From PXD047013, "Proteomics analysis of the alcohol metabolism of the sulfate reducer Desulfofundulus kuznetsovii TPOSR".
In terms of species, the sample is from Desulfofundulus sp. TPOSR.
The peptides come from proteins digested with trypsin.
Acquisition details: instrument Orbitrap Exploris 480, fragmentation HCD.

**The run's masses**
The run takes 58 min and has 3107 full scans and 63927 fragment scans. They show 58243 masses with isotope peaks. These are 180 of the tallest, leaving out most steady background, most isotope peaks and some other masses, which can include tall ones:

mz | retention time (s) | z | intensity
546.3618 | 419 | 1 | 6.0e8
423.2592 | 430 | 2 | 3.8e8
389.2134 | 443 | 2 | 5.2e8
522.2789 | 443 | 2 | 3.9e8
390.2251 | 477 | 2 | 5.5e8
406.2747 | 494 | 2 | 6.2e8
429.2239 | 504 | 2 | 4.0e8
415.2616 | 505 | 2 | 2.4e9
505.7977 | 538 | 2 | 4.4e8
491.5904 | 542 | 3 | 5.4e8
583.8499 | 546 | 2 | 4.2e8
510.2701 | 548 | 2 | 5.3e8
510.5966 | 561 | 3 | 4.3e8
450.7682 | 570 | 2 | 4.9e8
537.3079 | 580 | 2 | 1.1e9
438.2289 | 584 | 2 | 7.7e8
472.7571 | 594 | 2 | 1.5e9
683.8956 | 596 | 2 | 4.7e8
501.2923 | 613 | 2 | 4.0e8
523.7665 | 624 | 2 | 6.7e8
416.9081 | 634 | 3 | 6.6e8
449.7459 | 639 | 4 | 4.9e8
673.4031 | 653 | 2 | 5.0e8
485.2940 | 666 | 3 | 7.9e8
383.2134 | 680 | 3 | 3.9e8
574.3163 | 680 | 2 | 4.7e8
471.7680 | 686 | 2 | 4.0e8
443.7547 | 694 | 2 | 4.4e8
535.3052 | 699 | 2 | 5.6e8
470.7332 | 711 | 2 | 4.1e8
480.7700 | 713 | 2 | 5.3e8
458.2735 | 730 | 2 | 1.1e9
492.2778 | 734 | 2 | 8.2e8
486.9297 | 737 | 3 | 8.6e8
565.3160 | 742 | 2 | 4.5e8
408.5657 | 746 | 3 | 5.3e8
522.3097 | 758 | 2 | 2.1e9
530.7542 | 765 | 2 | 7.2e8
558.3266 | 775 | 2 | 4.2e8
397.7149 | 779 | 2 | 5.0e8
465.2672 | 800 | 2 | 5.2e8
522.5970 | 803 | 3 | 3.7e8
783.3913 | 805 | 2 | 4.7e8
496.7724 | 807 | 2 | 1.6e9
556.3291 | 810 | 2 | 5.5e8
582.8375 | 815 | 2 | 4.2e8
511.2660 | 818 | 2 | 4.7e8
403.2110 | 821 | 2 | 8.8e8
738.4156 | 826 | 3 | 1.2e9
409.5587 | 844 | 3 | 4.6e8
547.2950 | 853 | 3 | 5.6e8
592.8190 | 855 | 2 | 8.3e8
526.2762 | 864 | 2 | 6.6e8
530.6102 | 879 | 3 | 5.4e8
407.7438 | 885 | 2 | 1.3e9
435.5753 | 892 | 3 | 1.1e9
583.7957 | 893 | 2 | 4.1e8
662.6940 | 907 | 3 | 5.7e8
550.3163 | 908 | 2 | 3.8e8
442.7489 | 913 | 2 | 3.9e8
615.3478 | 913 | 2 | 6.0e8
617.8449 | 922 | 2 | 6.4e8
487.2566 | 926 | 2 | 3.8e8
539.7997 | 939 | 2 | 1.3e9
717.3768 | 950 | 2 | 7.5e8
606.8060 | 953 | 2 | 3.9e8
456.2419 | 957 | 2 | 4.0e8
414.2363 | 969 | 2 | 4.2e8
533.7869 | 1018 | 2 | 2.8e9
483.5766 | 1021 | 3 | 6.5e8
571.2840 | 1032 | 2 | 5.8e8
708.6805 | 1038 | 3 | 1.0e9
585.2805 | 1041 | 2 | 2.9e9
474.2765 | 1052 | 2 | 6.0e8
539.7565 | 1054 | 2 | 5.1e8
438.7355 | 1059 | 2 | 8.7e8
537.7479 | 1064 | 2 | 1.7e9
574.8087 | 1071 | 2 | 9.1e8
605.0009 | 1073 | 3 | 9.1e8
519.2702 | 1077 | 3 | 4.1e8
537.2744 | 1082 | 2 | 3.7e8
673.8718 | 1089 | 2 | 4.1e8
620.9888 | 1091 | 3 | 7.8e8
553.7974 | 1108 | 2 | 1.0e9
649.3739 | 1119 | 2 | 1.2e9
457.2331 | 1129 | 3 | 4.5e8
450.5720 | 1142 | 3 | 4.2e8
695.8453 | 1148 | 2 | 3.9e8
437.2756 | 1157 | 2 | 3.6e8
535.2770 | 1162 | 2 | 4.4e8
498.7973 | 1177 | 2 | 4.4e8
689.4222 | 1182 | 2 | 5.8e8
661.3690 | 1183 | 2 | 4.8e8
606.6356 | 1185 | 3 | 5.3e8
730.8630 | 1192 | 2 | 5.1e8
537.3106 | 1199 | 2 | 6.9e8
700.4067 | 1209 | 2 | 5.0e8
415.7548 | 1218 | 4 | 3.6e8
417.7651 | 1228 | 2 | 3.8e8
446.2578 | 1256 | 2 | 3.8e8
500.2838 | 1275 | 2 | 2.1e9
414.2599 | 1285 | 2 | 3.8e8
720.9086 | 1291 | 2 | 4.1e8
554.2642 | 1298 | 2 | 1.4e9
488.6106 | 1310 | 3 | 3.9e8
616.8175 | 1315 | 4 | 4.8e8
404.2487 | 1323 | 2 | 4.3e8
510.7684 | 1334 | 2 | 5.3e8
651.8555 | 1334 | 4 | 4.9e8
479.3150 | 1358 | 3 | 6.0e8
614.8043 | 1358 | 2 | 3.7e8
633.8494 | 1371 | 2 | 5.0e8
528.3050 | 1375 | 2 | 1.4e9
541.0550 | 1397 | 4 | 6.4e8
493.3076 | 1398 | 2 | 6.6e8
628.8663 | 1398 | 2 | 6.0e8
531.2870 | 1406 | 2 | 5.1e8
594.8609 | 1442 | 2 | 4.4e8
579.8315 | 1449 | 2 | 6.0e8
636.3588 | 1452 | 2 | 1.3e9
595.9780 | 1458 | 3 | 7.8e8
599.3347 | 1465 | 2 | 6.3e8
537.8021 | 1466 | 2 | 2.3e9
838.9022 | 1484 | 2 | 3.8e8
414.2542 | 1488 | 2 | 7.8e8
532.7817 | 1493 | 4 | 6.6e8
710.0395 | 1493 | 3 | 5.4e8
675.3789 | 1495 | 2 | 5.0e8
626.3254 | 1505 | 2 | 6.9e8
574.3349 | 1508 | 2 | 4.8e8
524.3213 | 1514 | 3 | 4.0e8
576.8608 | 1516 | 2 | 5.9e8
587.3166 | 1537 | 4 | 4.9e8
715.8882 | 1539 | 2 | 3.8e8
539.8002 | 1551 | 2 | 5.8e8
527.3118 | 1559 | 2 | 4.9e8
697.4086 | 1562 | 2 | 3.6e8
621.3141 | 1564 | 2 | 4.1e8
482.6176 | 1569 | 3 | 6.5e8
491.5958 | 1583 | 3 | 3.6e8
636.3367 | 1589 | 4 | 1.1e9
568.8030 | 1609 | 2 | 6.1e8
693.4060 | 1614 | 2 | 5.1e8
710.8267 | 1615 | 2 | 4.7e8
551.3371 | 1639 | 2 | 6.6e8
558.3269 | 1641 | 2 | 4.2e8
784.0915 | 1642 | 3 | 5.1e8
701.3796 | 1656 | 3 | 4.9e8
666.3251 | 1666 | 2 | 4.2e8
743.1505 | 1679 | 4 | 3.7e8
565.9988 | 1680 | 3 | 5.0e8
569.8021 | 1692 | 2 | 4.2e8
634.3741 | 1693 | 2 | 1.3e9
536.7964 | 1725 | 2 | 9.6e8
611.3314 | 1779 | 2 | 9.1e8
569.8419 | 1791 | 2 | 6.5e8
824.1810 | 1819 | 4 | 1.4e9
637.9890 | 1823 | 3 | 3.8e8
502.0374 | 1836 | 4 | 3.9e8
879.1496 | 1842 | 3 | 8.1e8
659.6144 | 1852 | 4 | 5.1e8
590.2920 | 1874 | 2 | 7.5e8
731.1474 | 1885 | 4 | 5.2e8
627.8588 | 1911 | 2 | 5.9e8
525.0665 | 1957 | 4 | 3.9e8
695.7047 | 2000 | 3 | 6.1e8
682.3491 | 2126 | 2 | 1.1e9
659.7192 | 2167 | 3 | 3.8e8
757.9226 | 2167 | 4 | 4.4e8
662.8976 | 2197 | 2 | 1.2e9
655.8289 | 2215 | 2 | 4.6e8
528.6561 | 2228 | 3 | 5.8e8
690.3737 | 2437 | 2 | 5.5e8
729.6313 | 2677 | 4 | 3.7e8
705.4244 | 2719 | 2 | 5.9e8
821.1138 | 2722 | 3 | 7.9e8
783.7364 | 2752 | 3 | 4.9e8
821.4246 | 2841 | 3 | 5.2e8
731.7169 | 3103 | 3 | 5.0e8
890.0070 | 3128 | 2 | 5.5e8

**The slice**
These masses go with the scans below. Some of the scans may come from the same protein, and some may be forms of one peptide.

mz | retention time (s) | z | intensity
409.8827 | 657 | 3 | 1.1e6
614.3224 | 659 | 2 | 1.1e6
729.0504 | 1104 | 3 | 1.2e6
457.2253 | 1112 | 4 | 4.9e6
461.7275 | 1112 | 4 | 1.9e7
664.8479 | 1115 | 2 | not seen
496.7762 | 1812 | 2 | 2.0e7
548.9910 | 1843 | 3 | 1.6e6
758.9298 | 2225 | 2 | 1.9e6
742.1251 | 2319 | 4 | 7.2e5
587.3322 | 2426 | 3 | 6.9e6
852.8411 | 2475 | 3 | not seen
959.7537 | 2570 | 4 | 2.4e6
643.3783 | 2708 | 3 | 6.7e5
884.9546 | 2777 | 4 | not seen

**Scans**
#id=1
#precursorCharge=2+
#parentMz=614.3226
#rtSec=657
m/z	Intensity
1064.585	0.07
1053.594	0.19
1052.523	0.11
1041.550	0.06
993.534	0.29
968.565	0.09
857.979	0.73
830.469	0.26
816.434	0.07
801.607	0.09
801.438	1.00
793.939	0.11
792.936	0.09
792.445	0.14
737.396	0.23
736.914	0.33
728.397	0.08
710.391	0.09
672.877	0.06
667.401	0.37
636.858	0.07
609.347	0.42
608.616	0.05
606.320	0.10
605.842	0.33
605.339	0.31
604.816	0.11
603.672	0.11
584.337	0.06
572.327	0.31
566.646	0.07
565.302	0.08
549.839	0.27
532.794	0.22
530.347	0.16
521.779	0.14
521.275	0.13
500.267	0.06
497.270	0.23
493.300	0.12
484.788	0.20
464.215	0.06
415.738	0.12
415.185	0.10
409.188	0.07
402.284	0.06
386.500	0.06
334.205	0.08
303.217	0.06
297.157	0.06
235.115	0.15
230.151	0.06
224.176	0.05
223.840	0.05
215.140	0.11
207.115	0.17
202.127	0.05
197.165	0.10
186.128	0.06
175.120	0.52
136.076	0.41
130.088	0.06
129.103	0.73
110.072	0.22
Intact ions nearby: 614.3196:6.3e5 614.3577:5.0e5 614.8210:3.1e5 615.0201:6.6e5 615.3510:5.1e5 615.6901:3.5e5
Likeliest peptide: YAYYHQVKR - near certain
From: NADH-FMN oxidoreductase RutF, flavin reductase (DIM6/NTAB) family (SAMN02745219_01641, A0A1M6G5Z1, Desulfofundulus thermosubterraneus)
Fragment matches:
m/z 110.072: H immonium
m/z 136.076: Y immonium
m/z 175.120: y1+
m/z 207.115: a2+
m/z 303.217: y2+
m/z 334.205: y5++
m/z 402.284: y3+
m/z 415.738: y6++
m/z 497.270: y7++
m/z 530.347: y4+
m/z 532.794: y8++
m/z 667.401: y5+
m/z 830.469: y6+
m/z 993.534: y7+
m/z 1064.585: y8+

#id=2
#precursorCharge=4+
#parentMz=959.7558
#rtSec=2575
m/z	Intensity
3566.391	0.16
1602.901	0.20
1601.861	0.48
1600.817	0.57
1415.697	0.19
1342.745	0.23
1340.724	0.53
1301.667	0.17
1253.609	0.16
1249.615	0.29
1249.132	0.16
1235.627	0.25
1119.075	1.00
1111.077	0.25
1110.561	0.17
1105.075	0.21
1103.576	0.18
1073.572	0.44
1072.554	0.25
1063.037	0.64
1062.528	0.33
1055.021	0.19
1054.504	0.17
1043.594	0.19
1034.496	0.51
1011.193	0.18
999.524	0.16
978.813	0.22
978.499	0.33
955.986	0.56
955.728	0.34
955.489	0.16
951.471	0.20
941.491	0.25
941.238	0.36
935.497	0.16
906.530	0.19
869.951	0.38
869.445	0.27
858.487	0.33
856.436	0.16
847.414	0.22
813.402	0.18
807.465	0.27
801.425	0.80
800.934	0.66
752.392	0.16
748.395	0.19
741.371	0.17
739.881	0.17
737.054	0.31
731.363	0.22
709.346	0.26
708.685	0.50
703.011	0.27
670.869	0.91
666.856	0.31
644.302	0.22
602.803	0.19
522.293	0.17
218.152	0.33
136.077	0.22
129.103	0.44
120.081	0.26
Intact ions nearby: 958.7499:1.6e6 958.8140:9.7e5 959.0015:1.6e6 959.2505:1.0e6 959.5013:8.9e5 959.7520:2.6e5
Likeliest peptide: SGREVDKFNGLKYELSQNGLPYPAEHVLAYLEAK - toss-up
From: NADH-FMN oxidoreductase RutF, flavin reductase (DIM6/NTAB) family (SAMN02745219_01641, A0A1M6G5Z1, Desulfofundulus thermosubterraneus), if the peptide is right
Fragment matches:
m/z 120.081: F immonium
m/z 129.103: y1-H2O+
m/z 136.077: Y immonium
m/z 218.152: y2+
m/z 522.293: y9++
m/z 644.302: b6+
m/z 670.869: y12++
m/z 752.392: y13++
m/z 800.934: y14++
m/z 807.465: y7+
m/z 906.530: y8+
m/z 955.489: precursor-NH3++++
m/z 1043.594: y9+
m/z 1340.724: y12+
m/z 1600.817: y14+

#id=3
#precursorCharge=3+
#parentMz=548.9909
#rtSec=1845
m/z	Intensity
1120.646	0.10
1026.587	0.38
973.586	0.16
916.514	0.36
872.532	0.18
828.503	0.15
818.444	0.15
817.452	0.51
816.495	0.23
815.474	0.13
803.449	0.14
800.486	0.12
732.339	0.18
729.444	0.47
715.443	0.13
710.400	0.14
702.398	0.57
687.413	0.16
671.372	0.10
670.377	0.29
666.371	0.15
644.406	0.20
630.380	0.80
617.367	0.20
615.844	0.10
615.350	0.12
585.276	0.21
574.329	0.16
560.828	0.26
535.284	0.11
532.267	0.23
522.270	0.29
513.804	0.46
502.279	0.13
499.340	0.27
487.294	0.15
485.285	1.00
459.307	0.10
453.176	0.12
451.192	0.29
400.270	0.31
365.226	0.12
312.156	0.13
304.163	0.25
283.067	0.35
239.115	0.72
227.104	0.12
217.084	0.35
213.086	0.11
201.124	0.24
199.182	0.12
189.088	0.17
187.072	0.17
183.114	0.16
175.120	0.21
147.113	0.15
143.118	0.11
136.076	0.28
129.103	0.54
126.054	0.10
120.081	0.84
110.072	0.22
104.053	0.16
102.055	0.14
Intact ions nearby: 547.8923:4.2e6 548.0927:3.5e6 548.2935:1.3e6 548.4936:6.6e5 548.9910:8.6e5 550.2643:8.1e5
Likeliest peptide: KLELEGFVVMVPRK - near certain
From: DNA-binding transcriptional regulator, GntR family (SAMN02745219_00758, A0A1M6CUF7, Desulfofundulus thermosubterraneus)
Fragment matches:
m/z 102.055: E immonium
m/z 104.053: M immonium
m/z 120.081: F immonium
m/z 129.103: y1-H2O+
m/z 147.113: y1+
m/z 365.226: y6++
m/z 400.270: y3+
m/z 499.340: y4+
m/z 630.380: y5+
m/z 670.377: b6+
m/z 702.398: y12++
m/z 729.444: y6+
m/z 817.452: b7+
m/z 828.503: y7+
m/z 916.514: b8+

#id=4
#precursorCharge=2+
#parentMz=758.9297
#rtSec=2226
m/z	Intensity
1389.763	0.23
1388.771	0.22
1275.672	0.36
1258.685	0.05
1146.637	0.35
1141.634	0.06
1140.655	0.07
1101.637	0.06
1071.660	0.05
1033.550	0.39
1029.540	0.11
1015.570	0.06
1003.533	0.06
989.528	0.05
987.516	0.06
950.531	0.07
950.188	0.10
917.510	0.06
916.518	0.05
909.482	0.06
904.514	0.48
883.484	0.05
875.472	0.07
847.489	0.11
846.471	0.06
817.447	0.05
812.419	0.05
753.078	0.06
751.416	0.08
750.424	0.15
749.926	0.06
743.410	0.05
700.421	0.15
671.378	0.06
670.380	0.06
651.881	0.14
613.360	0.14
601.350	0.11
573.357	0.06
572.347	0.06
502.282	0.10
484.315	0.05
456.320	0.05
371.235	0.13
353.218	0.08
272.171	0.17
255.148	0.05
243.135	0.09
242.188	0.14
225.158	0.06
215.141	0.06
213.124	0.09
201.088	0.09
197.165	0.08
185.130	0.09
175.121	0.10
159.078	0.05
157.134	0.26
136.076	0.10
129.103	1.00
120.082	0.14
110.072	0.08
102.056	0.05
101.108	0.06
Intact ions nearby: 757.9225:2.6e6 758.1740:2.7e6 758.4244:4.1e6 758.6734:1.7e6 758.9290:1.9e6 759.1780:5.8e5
Compared with scan 3, the neutral mass is about 128.11 Da lighter. The peaks in common include scan 3's b6+, b7+ and b8+. Shifted by that mass: scan 3's y3+ to 272.171 (y2+ here), y5+ to 502.282 (y4+ here), y6+ to 601.350 (y5+ here).
Likeliest peptide: KLELEGFVVMVPR - very likely
From: DNA-binding transcriptional regulator, GntR family (SAMN02745219_00758, A0A1M6CUF7, Desulfofundulus thermosubterraneus)
Fragment matches:
m/z 101.108: a1+
m/z 102.056: E immonium
m/z 120.082: F immonium
m/z 175.121: y1+
m/z 215.141: LE-CO internal
m/z 225.158: b2-NH3+
m/z 242.188: b2+
m/z 243.135: LE internal
m/z 255.148: y2-NH3+
m/z 272.171: y2+
m/z 353.218: b3-H2O+
m/z 371.235: b3+
m/z 456.320: a4+
m/z 484.315: b4+
m/z 502.282: y4+
m/z 601.350: y5+
m/z 613.360: b5+
m/z 670.380: b6+
m/z 700.421: y6+
m/z 749.926: precursor-H2O++
m/z 750.424: precursor-NH3++
m/z 817.447: b7+
m/z 847.489: y7+
m/z 904.514: y8+
m/z 916.518: b8+
m/z 1015.570: b9+
m/z 1033.550: y9+
m/z 1146.637: b10+
m/z 1275.672: y11+
m/z 1388.771: y12+
m/z 1389.763: y12+ M+1

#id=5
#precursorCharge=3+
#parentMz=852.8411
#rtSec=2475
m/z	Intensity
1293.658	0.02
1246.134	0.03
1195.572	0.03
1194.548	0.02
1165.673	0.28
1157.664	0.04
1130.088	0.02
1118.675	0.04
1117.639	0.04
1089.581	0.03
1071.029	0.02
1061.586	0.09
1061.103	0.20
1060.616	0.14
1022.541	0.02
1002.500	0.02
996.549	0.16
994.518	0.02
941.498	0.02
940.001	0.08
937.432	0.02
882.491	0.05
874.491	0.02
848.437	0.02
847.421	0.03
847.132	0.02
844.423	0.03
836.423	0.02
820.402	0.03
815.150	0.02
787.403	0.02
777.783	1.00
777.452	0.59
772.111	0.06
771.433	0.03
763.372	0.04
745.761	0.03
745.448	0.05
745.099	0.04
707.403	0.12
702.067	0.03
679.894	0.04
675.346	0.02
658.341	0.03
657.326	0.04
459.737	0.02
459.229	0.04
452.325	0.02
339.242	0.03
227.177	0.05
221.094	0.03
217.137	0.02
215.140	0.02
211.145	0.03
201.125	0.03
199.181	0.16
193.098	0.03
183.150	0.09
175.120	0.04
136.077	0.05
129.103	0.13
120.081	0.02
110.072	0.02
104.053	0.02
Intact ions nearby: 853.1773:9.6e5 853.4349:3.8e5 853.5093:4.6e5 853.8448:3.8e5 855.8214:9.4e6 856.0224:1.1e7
Likeliest peptide: LIPIKLDNYKPLRELVFESLR - very likely
From: DNA-binding transcriptional regulator, GntR family (SAMN02745219_00758, A0A1M6CUF7, Desulfofundulus thermosubterraneus)
Fragment matches:
m/z 120.081: F immonium
m/z 136.077: Y immonium
m/z 175.120: y1+
m/z 199.181: a2+
m/z 227.177: b2+
m/z 339.242: PIK internal
m/z 452.325: IPIK internal
m/z 679.894: y11++
m/z 745.099: y18+++
m/z 777.452: y19+++
m/z 777.783: y19+++ M+1
m/z 815.150: y20+++
m/z 882.491: y14++
m/z 940.001: y15++
m/z 996.549: y16++
m/z 1060.616: y17++
m/z 1165.673: y19++

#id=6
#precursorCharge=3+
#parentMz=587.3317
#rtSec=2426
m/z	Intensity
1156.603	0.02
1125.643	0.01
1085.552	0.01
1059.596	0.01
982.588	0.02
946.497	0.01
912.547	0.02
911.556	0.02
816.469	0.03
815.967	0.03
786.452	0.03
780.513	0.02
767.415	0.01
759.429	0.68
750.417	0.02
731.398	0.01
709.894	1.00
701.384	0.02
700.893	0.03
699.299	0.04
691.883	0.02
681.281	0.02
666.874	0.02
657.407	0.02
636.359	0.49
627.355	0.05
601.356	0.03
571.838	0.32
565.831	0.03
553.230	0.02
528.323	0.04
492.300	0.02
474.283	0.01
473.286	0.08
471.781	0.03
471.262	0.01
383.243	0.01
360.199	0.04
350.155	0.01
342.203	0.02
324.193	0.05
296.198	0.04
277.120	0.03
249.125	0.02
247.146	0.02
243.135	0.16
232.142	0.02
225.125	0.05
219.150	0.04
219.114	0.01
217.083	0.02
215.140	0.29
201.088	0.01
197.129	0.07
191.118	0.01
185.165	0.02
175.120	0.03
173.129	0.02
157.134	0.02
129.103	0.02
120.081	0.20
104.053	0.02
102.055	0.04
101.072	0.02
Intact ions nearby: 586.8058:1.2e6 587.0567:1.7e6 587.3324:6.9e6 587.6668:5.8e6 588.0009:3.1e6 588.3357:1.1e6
Likeliest peptide: ELVFESLREAIIQGR - near certain
From: DNA-binding transcriptional regulator, GntR family (SAMN02745219_00758, A0A1M6CUF7, Desulfofundulus thermosubterraneus)
Fragment matches:
m/z 101.072: Q immonium
m/z 102.055: a1+
m/z 120.081: F immonium
m/z 175.120: y1+
m/z 201.088: EA internal
m/z 215.140: a2+
m/z 217.083: ES internal
m/z 219.150: VF-CO internal
m/z 225.125: b2-H2O+
m/z 232.142: y2+
m/z 243.135: b2+
m/z 247.146: VF internal
m/z 249.125: FE-CO internal
m/z 277.120: FE internal
m/z 324.193: b3-H2O+
m/z 342.203: b3+
m/z 360.199: y3+
m/z 471.262: b4-H2O+
m/z 471.781: y8++
m/z 473.286: y4+
m/z 528.323: y9++
m/z 571.838: y10++
m/z 627.355: y11-H2O++
m/z 636.359: y11++
m/z 657.407: y6+
m/z 691.883: b12-H2O++
m/z 700.893: b12++
m/z 701.384: y12-NH3++
m/z 709.894: y12++
m/z 750.417: y13-H2O++
m/z 759.429: y13++
m/z 786.452: y7+
m/z 815.967: y14++
m/z 816.469: y14++ M+1
m/z 1085.552: b9-H2O+
m/z 1125.643: y10-NH3+
m/z 1156.603: b10-H2O+
Probably co-isolated: QPSEEQLAEMAFAMAVVKHVK/4 at m/z 586.55, with y3+ 383.243, b6+ 699.299, y7+ 780.513, y8+ 911.556, y9+ 982.588

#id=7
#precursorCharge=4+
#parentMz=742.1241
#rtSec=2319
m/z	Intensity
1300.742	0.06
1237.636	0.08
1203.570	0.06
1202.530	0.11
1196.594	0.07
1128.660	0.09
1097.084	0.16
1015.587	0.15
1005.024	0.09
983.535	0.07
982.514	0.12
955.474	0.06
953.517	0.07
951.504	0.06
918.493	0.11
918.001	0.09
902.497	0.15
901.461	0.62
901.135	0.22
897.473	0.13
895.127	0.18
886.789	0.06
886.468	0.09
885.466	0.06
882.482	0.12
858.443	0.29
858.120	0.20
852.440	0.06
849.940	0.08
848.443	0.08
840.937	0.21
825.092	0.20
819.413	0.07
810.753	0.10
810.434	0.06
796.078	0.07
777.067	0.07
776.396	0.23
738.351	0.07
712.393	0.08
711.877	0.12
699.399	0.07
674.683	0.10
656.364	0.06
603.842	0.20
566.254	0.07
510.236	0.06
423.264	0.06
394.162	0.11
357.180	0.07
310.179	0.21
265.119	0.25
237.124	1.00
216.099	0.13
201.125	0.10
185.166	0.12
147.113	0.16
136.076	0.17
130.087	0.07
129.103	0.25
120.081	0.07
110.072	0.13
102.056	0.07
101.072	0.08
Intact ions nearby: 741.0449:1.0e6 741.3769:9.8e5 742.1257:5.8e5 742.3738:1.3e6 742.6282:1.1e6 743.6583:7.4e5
Likeliest peptide: TYEVSGHDLEALVETDTRFHELIYK - near certain
From: DNA-binding transcriptional regulator, GntR family (SAMN02745219_00758, A0A1M6CUF7, Desulfofundulus thermosubterraneus)
Fragment matches:
m/z 102.056: E immonium
m/z 110.072: H immonium
m/z 120.081: F immonium
m/z 129.103: y1-H2O+
m/z 130.087: y1-NH3+
m/z 136.076: Y immonium
m/z 147.113: y1+
m/z 237.124: a2+
m/z 265.119: b2+
m/z 310.179: y2+
m/z 394.162: b3+
m/z 423.264: y3+
m/z 566.254: b10++
m/z 603.842: y9++
m/z 711.877: y11++
m/z 776.396: y12++
m/z 777.067: y19+++
m/z 796.078: y20+++
m/z 825.092: y21+++
m/z 858.120: y22+++
m/z 882.482: y14++
m/z 901.135: y23+++
m/z 901.461: y23+++ M+1
m/z 918.001: y15++
m/z 955.474: y24+++
m/z 982.514: y16++
m/z 1202.530: b11+

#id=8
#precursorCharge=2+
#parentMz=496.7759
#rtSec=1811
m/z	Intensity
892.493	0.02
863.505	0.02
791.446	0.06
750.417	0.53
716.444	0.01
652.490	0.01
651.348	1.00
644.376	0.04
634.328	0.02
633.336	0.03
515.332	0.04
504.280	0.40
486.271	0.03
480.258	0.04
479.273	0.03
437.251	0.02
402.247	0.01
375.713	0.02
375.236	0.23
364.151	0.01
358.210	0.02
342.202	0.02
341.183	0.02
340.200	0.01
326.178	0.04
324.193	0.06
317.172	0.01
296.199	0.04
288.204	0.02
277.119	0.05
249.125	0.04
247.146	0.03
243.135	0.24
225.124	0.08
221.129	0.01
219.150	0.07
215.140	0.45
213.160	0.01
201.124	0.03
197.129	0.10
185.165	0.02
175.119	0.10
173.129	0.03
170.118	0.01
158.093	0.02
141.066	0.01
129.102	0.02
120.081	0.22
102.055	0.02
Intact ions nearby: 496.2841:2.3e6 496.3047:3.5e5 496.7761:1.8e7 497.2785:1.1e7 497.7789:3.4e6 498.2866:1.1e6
Relative to scan 6, this peptide measures about 767.44 Da lighter. The peaks in common include that scan's b2+, b3+ and y1+. Shifted by that mass, divided by the ion's charge: that scan's y12++ to 326.178 (y5++ here), y13++ to 375.713 (y6++ here).
Likeliest peptide: ELVFESLR - near certain
From: DNA-binding transcriptional regulator, GntR family (SAMN02745219_00758, A0A1M6CUF7, Desulfofundulus thermosubterraneus)
Fragment matches:
m/z 102.055: a1+
m/z 120.081: F immonium
m/z 158.093: y1-NH3+
m/z 175.119: y1+
m/z 185.165: LV-CO internal
m/z 213.160: LV internal
m/z 215.140: a2+
m/z 219.150: VF-CO internal
m/z 225.124: b2-H2O+
m/z 243.135: b2+
m/z 247.146: VF internal
m/z 249.125: FE-CO internal
m/z 277.119: FE internal
m/z 288.204: y2+
m/z 317.172: y5-H2O++
m/z 324.193: b3-H2O+
m/z 326.178: y5++
m/z 342.202: b3+
m/z 358.210: y3-NH3+
m/z 364.151: FES internal
m/z 375.236: y3+
m/z 375.713: y6++
m/z 486.271: y4-H2O+
m/z 504.280: y4+
m/z 633.336: y5-H2O+
m/z 634.328: y5-NH3+
m/z 651.348: y5+
m/z 750.417: y6+
m/z 863.505: y7+
Probably co-isolated: VTFELLNR/2 at m/z 496.28, with b2+ 201.124, y3+ 402.247, y4+ 515.332, y5+ 644.376, y6+ 791.446, y7+ 892.493

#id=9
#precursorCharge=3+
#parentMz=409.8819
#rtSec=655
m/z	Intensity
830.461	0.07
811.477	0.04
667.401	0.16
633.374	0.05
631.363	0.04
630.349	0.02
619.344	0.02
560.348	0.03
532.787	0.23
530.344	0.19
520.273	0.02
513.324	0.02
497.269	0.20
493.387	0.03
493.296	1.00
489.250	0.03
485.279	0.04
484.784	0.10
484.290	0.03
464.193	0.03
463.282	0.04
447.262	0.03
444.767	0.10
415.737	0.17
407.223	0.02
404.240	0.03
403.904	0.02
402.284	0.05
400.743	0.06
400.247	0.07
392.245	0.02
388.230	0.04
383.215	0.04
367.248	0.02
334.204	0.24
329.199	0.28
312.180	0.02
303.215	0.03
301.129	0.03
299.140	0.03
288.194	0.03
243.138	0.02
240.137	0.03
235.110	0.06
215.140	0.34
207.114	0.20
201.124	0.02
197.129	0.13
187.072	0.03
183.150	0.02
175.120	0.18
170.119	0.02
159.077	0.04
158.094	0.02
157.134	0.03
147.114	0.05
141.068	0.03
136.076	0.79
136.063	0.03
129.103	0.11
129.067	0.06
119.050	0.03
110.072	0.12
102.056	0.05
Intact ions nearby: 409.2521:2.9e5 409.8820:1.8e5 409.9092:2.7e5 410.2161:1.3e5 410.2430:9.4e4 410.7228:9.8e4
The same neutral mass as scan 1, at another charge and at about the same time. The peaks in common include scan 1's y3+, y4+, y5+, y5++, y6+, y6++, y7++ and y8++.
Likeliest peptide: YAYYHQVKR - near certain
From: NADH-FMN oxidoreductase RutF, flavin reductase (DIM6/NTAB) family (SAMN02745219_01641, A0A1M6G5Z1, Desulfofundulus thermosubterraneus)
Fragment matches:
m/z 110.072: H immonium
m/z 136.076: Y immonium
m/z 158.094: y1-NH3+
m/z 175.120: y1+
m/z 207.114: a2+
m/z 235.110: b2+
m/z 301.129: YH internal
m/z 303.215: y2+
m/z 334.204: y5++
m/z 402.284: y3+
m/z 407.223: y6-NH3++
m/z 415.737: y6++
m/z 464.193: YYH internal
m/z 497.269: y7++
m/z 530.344: y4+
m/z 532.787: y8++
m/z 667.401: y5+
m/z 830.461: y6+

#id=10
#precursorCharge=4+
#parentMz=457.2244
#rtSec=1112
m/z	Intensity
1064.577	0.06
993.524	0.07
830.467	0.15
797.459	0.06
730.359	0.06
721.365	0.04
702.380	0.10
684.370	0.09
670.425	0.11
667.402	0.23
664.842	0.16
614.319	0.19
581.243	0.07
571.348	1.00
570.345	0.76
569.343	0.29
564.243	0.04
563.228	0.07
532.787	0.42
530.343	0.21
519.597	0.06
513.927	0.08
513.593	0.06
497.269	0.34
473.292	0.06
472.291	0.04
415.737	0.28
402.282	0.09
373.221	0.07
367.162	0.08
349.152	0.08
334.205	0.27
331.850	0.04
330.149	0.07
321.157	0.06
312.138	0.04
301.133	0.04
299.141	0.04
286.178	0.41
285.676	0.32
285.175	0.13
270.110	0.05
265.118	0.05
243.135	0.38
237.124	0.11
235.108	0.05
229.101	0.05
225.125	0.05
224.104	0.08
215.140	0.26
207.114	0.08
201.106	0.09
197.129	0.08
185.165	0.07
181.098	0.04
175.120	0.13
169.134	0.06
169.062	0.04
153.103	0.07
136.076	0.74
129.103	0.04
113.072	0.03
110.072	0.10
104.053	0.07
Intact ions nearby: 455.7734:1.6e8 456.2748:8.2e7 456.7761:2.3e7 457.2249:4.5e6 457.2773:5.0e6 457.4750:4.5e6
Against scan 1, this peptide measures about 598.24 Da heavier. Recurring here: scan 1's y5+, y5++, y6+, y6++, y7+, y7++, y8+ and y8++.
Likeliest peptide: (-18.01)-EGTPMTYAYYHQVKR - likely
From: NADH-FMN oxidoreductase RutF, flavin reductase (DIM6/NTAB) family (SAMN02745219_01641, A0A1M6G5Z1, Desulfofundulus thermosubterraneus), if the peptide is right
Fragment matches:
m/z 104.053: M immonium
m/z 110.072: H immonium
m/z 136.076: Y immonium
m/z 169.062: b2+
m/z 175.120: y1+
m/z 201.106: PM-CO internal
m/z 207.114: YA-CO internal
m/z 229.101: PM internal
m/z 235.108: YA internal
m/z 237.124: TY-CO internal
m/z 265.118: TY internal
m/z 270.110: b3+
m/z 301.133: YH internal
m/z 312.138: TPM-H2O internal
m/z 330.149: TPM internal
m/z 331.850: y7+++
m/z 334.205: y5++
m/z 349.152: b4-H2O+
m/z 367.162: b4+
m/z 402.282: y3+
m/z 415.737: y6++
m/z 497.269: y7++
m/z 519.597: y12+++
m/z 530.343: y4+
m/z 532.787: y8++
m/z 581.243: b6-H2O+
m/z 614.319: y9++
m/z 664.842: y10++
m/z 667.402: y5+
m/z 721.365: y11-H2O++
m/z 730.359: y11++
m/z 830.467: y6+
m/z 993.524: y7+
m/z 1064.577: y8+

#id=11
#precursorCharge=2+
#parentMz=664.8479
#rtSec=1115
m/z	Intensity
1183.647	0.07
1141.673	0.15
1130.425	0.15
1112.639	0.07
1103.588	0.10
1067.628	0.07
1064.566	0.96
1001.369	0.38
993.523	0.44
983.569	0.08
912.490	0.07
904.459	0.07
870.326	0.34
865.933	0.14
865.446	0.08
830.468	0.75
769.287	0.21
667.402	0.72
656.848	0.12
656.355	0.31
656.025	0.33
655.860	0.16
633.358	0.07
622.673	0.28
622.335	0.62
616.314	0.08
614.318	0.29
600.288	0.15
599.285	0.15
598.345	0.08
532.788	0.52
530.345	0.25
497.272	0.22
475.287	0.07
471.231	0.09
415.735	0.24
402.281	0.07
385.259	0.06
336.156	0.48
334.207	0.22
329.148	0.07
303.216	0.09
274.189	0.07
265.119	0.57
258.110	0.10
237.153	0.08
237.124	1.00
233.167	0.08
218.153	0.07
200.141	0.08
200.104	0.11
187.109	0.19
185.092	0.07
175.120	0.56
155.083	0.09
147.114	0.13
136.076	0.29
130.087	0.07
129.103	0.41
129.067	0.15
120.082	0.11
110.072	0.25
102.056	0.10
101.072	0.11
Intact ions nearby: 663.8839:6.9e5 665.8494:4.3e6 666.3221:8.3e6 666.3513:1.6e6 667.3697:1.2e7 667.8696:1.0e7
Relative to scan 1, this peptide measures about 101.05 Da heavier. Shared peaks include that scan's y5+, y5++, y6+, y6++, y7+, y7++, y8+ and y8++.
Likeliest peptide: TYAYYHQVKR - near certain
From: NADH-FMN oxidoreductase RutF, flavin reductase (DIM6/NTAB) family (SAMN02745219_01641, A0A1M6G5Z1, Desulfofundulus thermosubterraneus)
Fragment matches:
m/z 101.072: Q immonium
m/z 110.072: H immonium
m/z 136.076: Y immonium
m/z 175.120: y1+
m/z 237.124: a2+
m/z 265.119: b2+
m/z 303.216: y2+
m/z 334.207: y5++
m/z 336.156: b3+
m/z 385.259: y3-NH3+
m/z 402.281: y3+
m/z 415.735: y6++
m/z 497.272: y7++
m/z 530.345: y4+
m/z 532.788: y8++
m/z 614.318: y9++
m/z 667.402: y5+
m/z 830.468: y6+
m/z 993.523: y7+
m/z 1064.566: y8+

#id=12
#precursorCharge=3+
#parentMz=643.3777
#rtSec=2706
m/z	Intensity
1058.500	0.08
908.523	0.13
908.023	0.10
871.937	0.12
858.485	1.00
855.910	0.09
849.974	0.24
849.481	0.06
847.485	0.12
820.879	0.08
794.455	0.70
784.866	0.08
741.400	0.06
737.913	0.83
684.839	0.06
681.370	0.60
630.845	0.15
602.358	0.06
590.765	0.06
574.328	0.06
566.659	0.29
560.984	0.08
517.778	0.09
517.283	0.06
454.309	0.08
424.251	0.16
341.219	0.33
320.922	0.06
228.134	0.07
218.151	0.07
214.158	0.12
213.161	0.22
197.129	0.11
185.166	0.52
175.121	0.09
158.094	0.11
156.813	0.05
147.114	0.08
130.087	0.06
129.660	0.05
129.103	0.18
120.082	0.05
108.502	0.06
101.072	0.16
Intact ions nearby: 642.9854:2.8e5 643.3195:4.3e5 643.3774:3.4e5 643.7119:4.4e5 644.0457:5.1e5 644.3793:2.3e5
Likeliest peptide: LVQIITNLADQIQRFR - near certain
From: DNA-binding transcriptional regulator, GntR family (SAMN02745219_00758, A0A1M6CUF7, Desulfofundulus thermosubterraneus)
Fragment matches:
m/z 101.072: Q immonium
m/z 120.082: F immonium
m/z 158.094: y1-NH3+
m/z 175.121: y1+
m/z 185.166: a2+
m/z 213.161: b2+
m/z 228.134: VQ internal
m/z 341.219: b3+
m/z 424.251: y6++
m/z 454.309: b4+
m/z 517.283: y8++
m/z 630.845: y10++
m/z 681.370: y11++
m/z 737.913: y12++
m/z 794.455: y13++
m/z 847.485: y6+
m/z 849.481: y14-H2O++
m/z 849.974: y14-NH3++
m/z 858.485: y14++
m/z 908.023: y15++
m/z 908.523: y15++ M+1

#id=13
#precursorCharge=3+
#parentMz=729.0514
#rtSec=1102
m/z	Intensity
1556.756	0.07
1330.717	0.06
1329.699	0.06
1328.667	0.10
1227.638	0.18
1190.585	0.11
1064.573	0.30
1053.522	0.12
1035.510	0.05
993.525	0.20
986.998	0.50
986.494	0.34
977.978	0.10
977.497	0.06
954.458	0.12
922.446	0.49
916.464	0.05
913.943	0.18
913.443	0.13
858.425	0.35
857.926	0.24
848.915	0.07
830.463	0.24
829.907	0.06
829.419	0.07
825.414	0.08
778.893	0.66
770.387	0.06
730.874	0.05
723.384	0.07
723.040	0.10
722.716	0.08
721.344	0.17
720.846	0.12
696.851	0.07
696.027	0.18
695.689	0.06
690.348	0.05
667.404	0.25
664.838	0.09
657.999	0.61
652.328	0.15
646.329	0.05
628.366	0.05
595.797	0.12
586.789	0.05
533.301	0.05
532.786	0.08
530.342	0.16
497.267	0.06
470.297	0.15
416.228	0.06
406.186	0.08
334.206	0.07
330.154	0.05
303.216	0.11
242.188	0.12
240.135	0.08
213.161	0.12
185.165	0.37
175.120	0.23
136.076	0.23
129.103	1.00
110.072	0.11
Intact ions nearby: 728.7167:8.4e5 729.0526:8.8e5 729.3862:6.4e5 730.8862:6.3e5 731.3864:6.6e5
Relative to scan 11, the neutral mass is about 856.45 Da heavier. Recurring here: scan 11's y4+, y5+, y5++, y6+, y7+, y7++, y8+ and y8++.
Likeliest peptide: VLIEGTPM(+15.99)TYAYYHQVKR - very likely
From: NADH-FMN oxidoreductase RutF, flavin reductase (DIM6/NTAB) family (SAMN02745219_01641, A0A1M6G5Z1, Desulfofundulus thermosubterraneus)
Fragment matches:
m/z 110.072: H immonium
m/z 136.076: Y immonium
m/z 175.120: y1+
m/z 185.165: a2+
m/z 213.161: b2+
m/z 303.216: y2+
m/z 334.206: y5++
m/z 497.267: y7++
m/z 530.342: y4+
m/z 532.786: y8++
m/z 664.838: y10++
m/z 667.404: y5+
m/z 723.040: precursor-H2O+++
m/z 830.463: y6+
m/z 977.978: y16-H2O++
m/z 986.998: y16++
m/z 993.525: y7+
m/z 1064.573: y8+
m/z 1227.638: y9+
m/z 1328.667: y10+

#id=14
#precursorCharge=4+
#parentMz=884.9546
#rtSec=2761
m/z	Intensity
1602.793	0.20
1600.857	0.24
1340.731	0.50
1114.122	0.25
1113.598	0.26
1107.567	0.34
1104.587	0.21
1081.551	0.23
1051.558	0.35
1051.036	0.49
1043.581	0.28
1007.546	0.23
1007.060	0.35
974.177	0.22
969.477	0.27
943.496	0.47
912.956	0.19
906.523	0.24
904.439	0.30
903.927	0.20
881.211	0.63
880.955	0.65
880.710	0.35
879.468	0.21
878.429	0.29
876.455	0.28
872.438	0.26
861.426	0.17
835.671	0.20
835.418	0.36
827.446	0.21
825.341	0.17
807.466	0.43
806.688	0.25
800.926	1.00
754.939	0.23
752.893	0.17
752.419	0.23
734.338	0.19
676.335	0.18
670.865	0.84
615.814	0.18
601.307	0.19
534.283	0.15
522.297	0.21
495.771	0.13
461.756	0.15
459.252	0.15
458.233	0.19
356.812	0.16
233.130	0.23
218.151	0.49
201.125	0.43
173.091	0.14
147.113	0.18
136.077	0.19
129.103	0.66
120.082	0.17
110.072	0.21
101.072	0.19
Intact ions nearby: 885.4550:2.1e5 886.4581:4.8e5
Likeliest peptide: EVDKFNGLKYELSQN(+0.98)GLPYPAEHVLAYLEAK - likely or EVDKFN(+0.98)GLKYELSQNGLPYPAEHVLAYLEAK - long shot
The site of the modification is ambiguous.
From: NADH-FMN oxidoreductase RutF, flavin reductase (DIM6/NTAB) family (SAMN02745219_01641, A0A1M6G5Z1, Desulfofundulus thermosubterraneus)
Fragment matches (first sequence):
m/z 101.072: Q immonium
m/z 110.072: H immonium
m/z 120.082: F immonium
m/z 129.103: y1-H2O+
m/z 136.077: Y immonium
m/z 147.113: y1+
m/z 201.125: a2+
m/z 218.151: y2+
m/z 522.297: y9++
m/z 534.283: y14+++
m/z 601.307: b5-H2O+
m/z 670.865: y12++
m/z 800.926: y14++
m/z 807.466: y7+
m/z 880.710: precursor-NH3++++
m/z 880.955: precursor-NH3++++ M+1
m/z 881.211: precursor-NH3++++ M+2
m/z 903.927: b16-NH3++
m/z 906.523: y8+
m/z 943.496: y17++
m/z 1043.581: y9+
m/z 1051.036: y19++
m/z 1107.567: y20++
m/z 1340.731: y12+
m/z 1600.857: y14+

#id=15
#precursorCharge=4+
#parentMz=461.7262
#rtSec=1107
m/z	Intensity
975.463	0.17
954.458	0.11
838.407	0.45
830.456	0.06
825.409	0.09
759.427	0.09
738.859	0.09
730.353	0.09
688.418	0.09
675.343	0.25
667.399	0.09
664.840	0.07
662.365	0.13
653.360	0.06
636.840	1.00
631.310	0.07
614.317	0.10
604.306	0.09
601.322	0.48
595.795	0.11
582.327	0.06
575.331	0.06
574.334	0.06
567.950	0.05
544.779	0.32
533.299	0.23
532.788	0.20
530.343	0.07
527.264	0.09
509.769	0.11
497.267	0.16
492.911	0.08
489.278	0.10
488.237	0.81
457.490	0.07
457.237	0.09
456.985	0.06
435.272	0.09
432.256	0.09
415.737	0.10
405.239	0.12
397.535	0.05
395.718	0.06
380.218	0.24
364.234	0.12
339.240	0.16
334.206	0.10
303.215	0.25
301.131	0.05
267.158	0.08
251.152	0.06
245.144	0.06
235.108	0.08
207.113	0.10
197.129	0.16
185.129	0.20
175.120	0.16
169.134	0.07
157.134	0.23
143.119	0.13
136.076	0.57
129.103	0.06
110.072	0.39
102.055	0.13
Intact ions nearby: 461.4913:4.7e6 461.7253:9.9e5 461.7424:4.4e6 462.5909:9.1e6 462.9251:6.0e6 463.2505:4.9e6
Relative to scan 11, the neutral mass is about 515.19 Da heavier. The peaks in common include scan 11's y4+, y5+, y5++, y6+, y6++, y7++, y8++ and y9++.
Likeliest peptide: EGTPMTYAYYHQVKR - near certain
From: NADH-FMN oxidoreductase RutF, flavin reductase (DIM6/NTAB) family (SAMN02745219_01641, A0A1M6G5Z1, Desulfofundulus thermosubterraneus)
Fragment matches:
m/z 102.055: a1+
m/z 110.072: H immonium
m/z 136.076: Y immonium
m/z 175.120: y1+
m/z 303.215: y2+
m/z 334.206: y5++
m/z 415.737: y6++
m/z 497.267: y7++
m/z 530.343: y4+
m/z 532.788: y8++
m/z 614.317: y9++
m/z 664.840: y10++
m/z 667.399: y5+
m/z 730.353: y11++
m/z 830.456: y6+
Probably co-isolated: IALLHYADGEKR/3 at m/z 462.59, with b2+ 185.129, y3+ 432.256, y4+ 489.278, y5+ 604.306, y6+ 675.343, y7+ 838.407, y8+ 975.463

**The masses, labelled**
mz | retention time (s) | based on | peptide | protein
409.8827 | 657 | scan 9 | YAYYHQVKR | NADH-FMN oxidoreductase RutF, flavin reductase (DIM6/NTAB) family (A0A1M6G5Z1)
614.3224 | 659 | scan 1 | YAYYHQVKR | NADH-FMN oxidoreductase RutF, flavin reductase (DIM6/NTAB) family (A0A1M6G5Z1)
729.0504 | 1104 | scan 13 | VLIEGTPM(+15.99)TYAYYHQVKR | NADH-FMN oxidoreductase RutF, flavin reductase (DIM6/NTAB) family (A0A1M6G5Z1)
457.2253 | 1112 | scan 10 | (-18.01)-EGTPMTYAYYHQVKR (uncertain) | NADH-FMN oxidoreductase RutF, flavin reductase (DIM6/NTAB) family (A0A1M6G5Z1), if the peptide is right
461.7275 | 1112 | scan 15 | EGTPMTYAYYHQVKR | NADH-FMN oxidoreductase RutF, flavin reductase (DIM6/NTAB) family (A0A1M6G5Z1)
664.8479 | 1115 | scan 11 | TYAYYHQVKR | NADH-FMN oxidoreductase RutF, flavin reductase (DIM6/NTAB) family (A0A1M6G5Z1)
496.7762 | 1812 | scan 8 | ELVFESLR | DNA-binding transcriptional regulator, GntR family (A0A1M6CUF7)
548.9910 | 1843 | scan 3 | KLELEGFVVMVPRK | DNA-binding transcriptional regulator, GntR family (A0A1M6CUF7)
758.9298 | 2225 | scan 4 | KLELEGFVVMVPR | DNA-binding transcriptional regulator, GntR family (A0A1M6CUF7)
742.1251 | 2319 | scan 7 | TYEVSGHDLEALVETDTRFHELIYK | DNA-binding transcriptional regulator, GntR family (A0A1M6CUF7)
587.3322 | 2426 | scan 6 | ELVFESLREAIIQGR | DNA-binding transcriptional regulator, GntR family (A0A1M6CUF7)
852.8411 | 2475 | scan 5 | LIPIKLDNYKPLRELVFESLR | DNA-binding transcriptional regulator, GntR family (A0A1M6CUF7)
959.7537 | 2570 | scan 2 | SGREVDKFNGLKYELSQNGLPYPAEHVLAYLEAK (uncertain) | NADH-FMN oxidoreductase RutF, flavin reductase (DIM6/NTAB) family (A0A1M6G5Z1), if the peptide is right
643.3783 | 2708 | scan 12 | LVQIITNLADQIQRFR | DNA-binding transcriptional regulator, GntR family (A0A1M6CUF7)
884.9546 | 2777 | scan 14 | EVDKFNGLKYELSQN(+0.98)GLPYPAEHVLAYLEAK (site uncertain) | NADH-FMN oxidoreductase RutF, flavin reductase (DIM6/NTAB) family (A0A1M6G5Z1)

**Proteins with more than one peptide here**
- Scans 1, 9, 11, 13, 14 and 15: 5 peptides of NADH-FMN oxidoreductase RutF, flavin reductase (DIM6/NTAB) family (SAMN02745219_01641, A0A1M6G5Z1, Desulfofundulus thermosubterraneus). These scans cover residues 86-116 and 138-155 of its 228 residues. Scans 2 and 10 may belong here too.
- Scans 3, 4, 5, 6, 7, 8 and 12: 7 peptides of DNA-binding transcriptional regulator, GntR family (SAMN02745219_00758, A0A1M6CUF7, Desulfofundulus thermosubterraneus). These scans cover residues 6-33, 62-75, 124-148 and 155-170 of its 226 residues.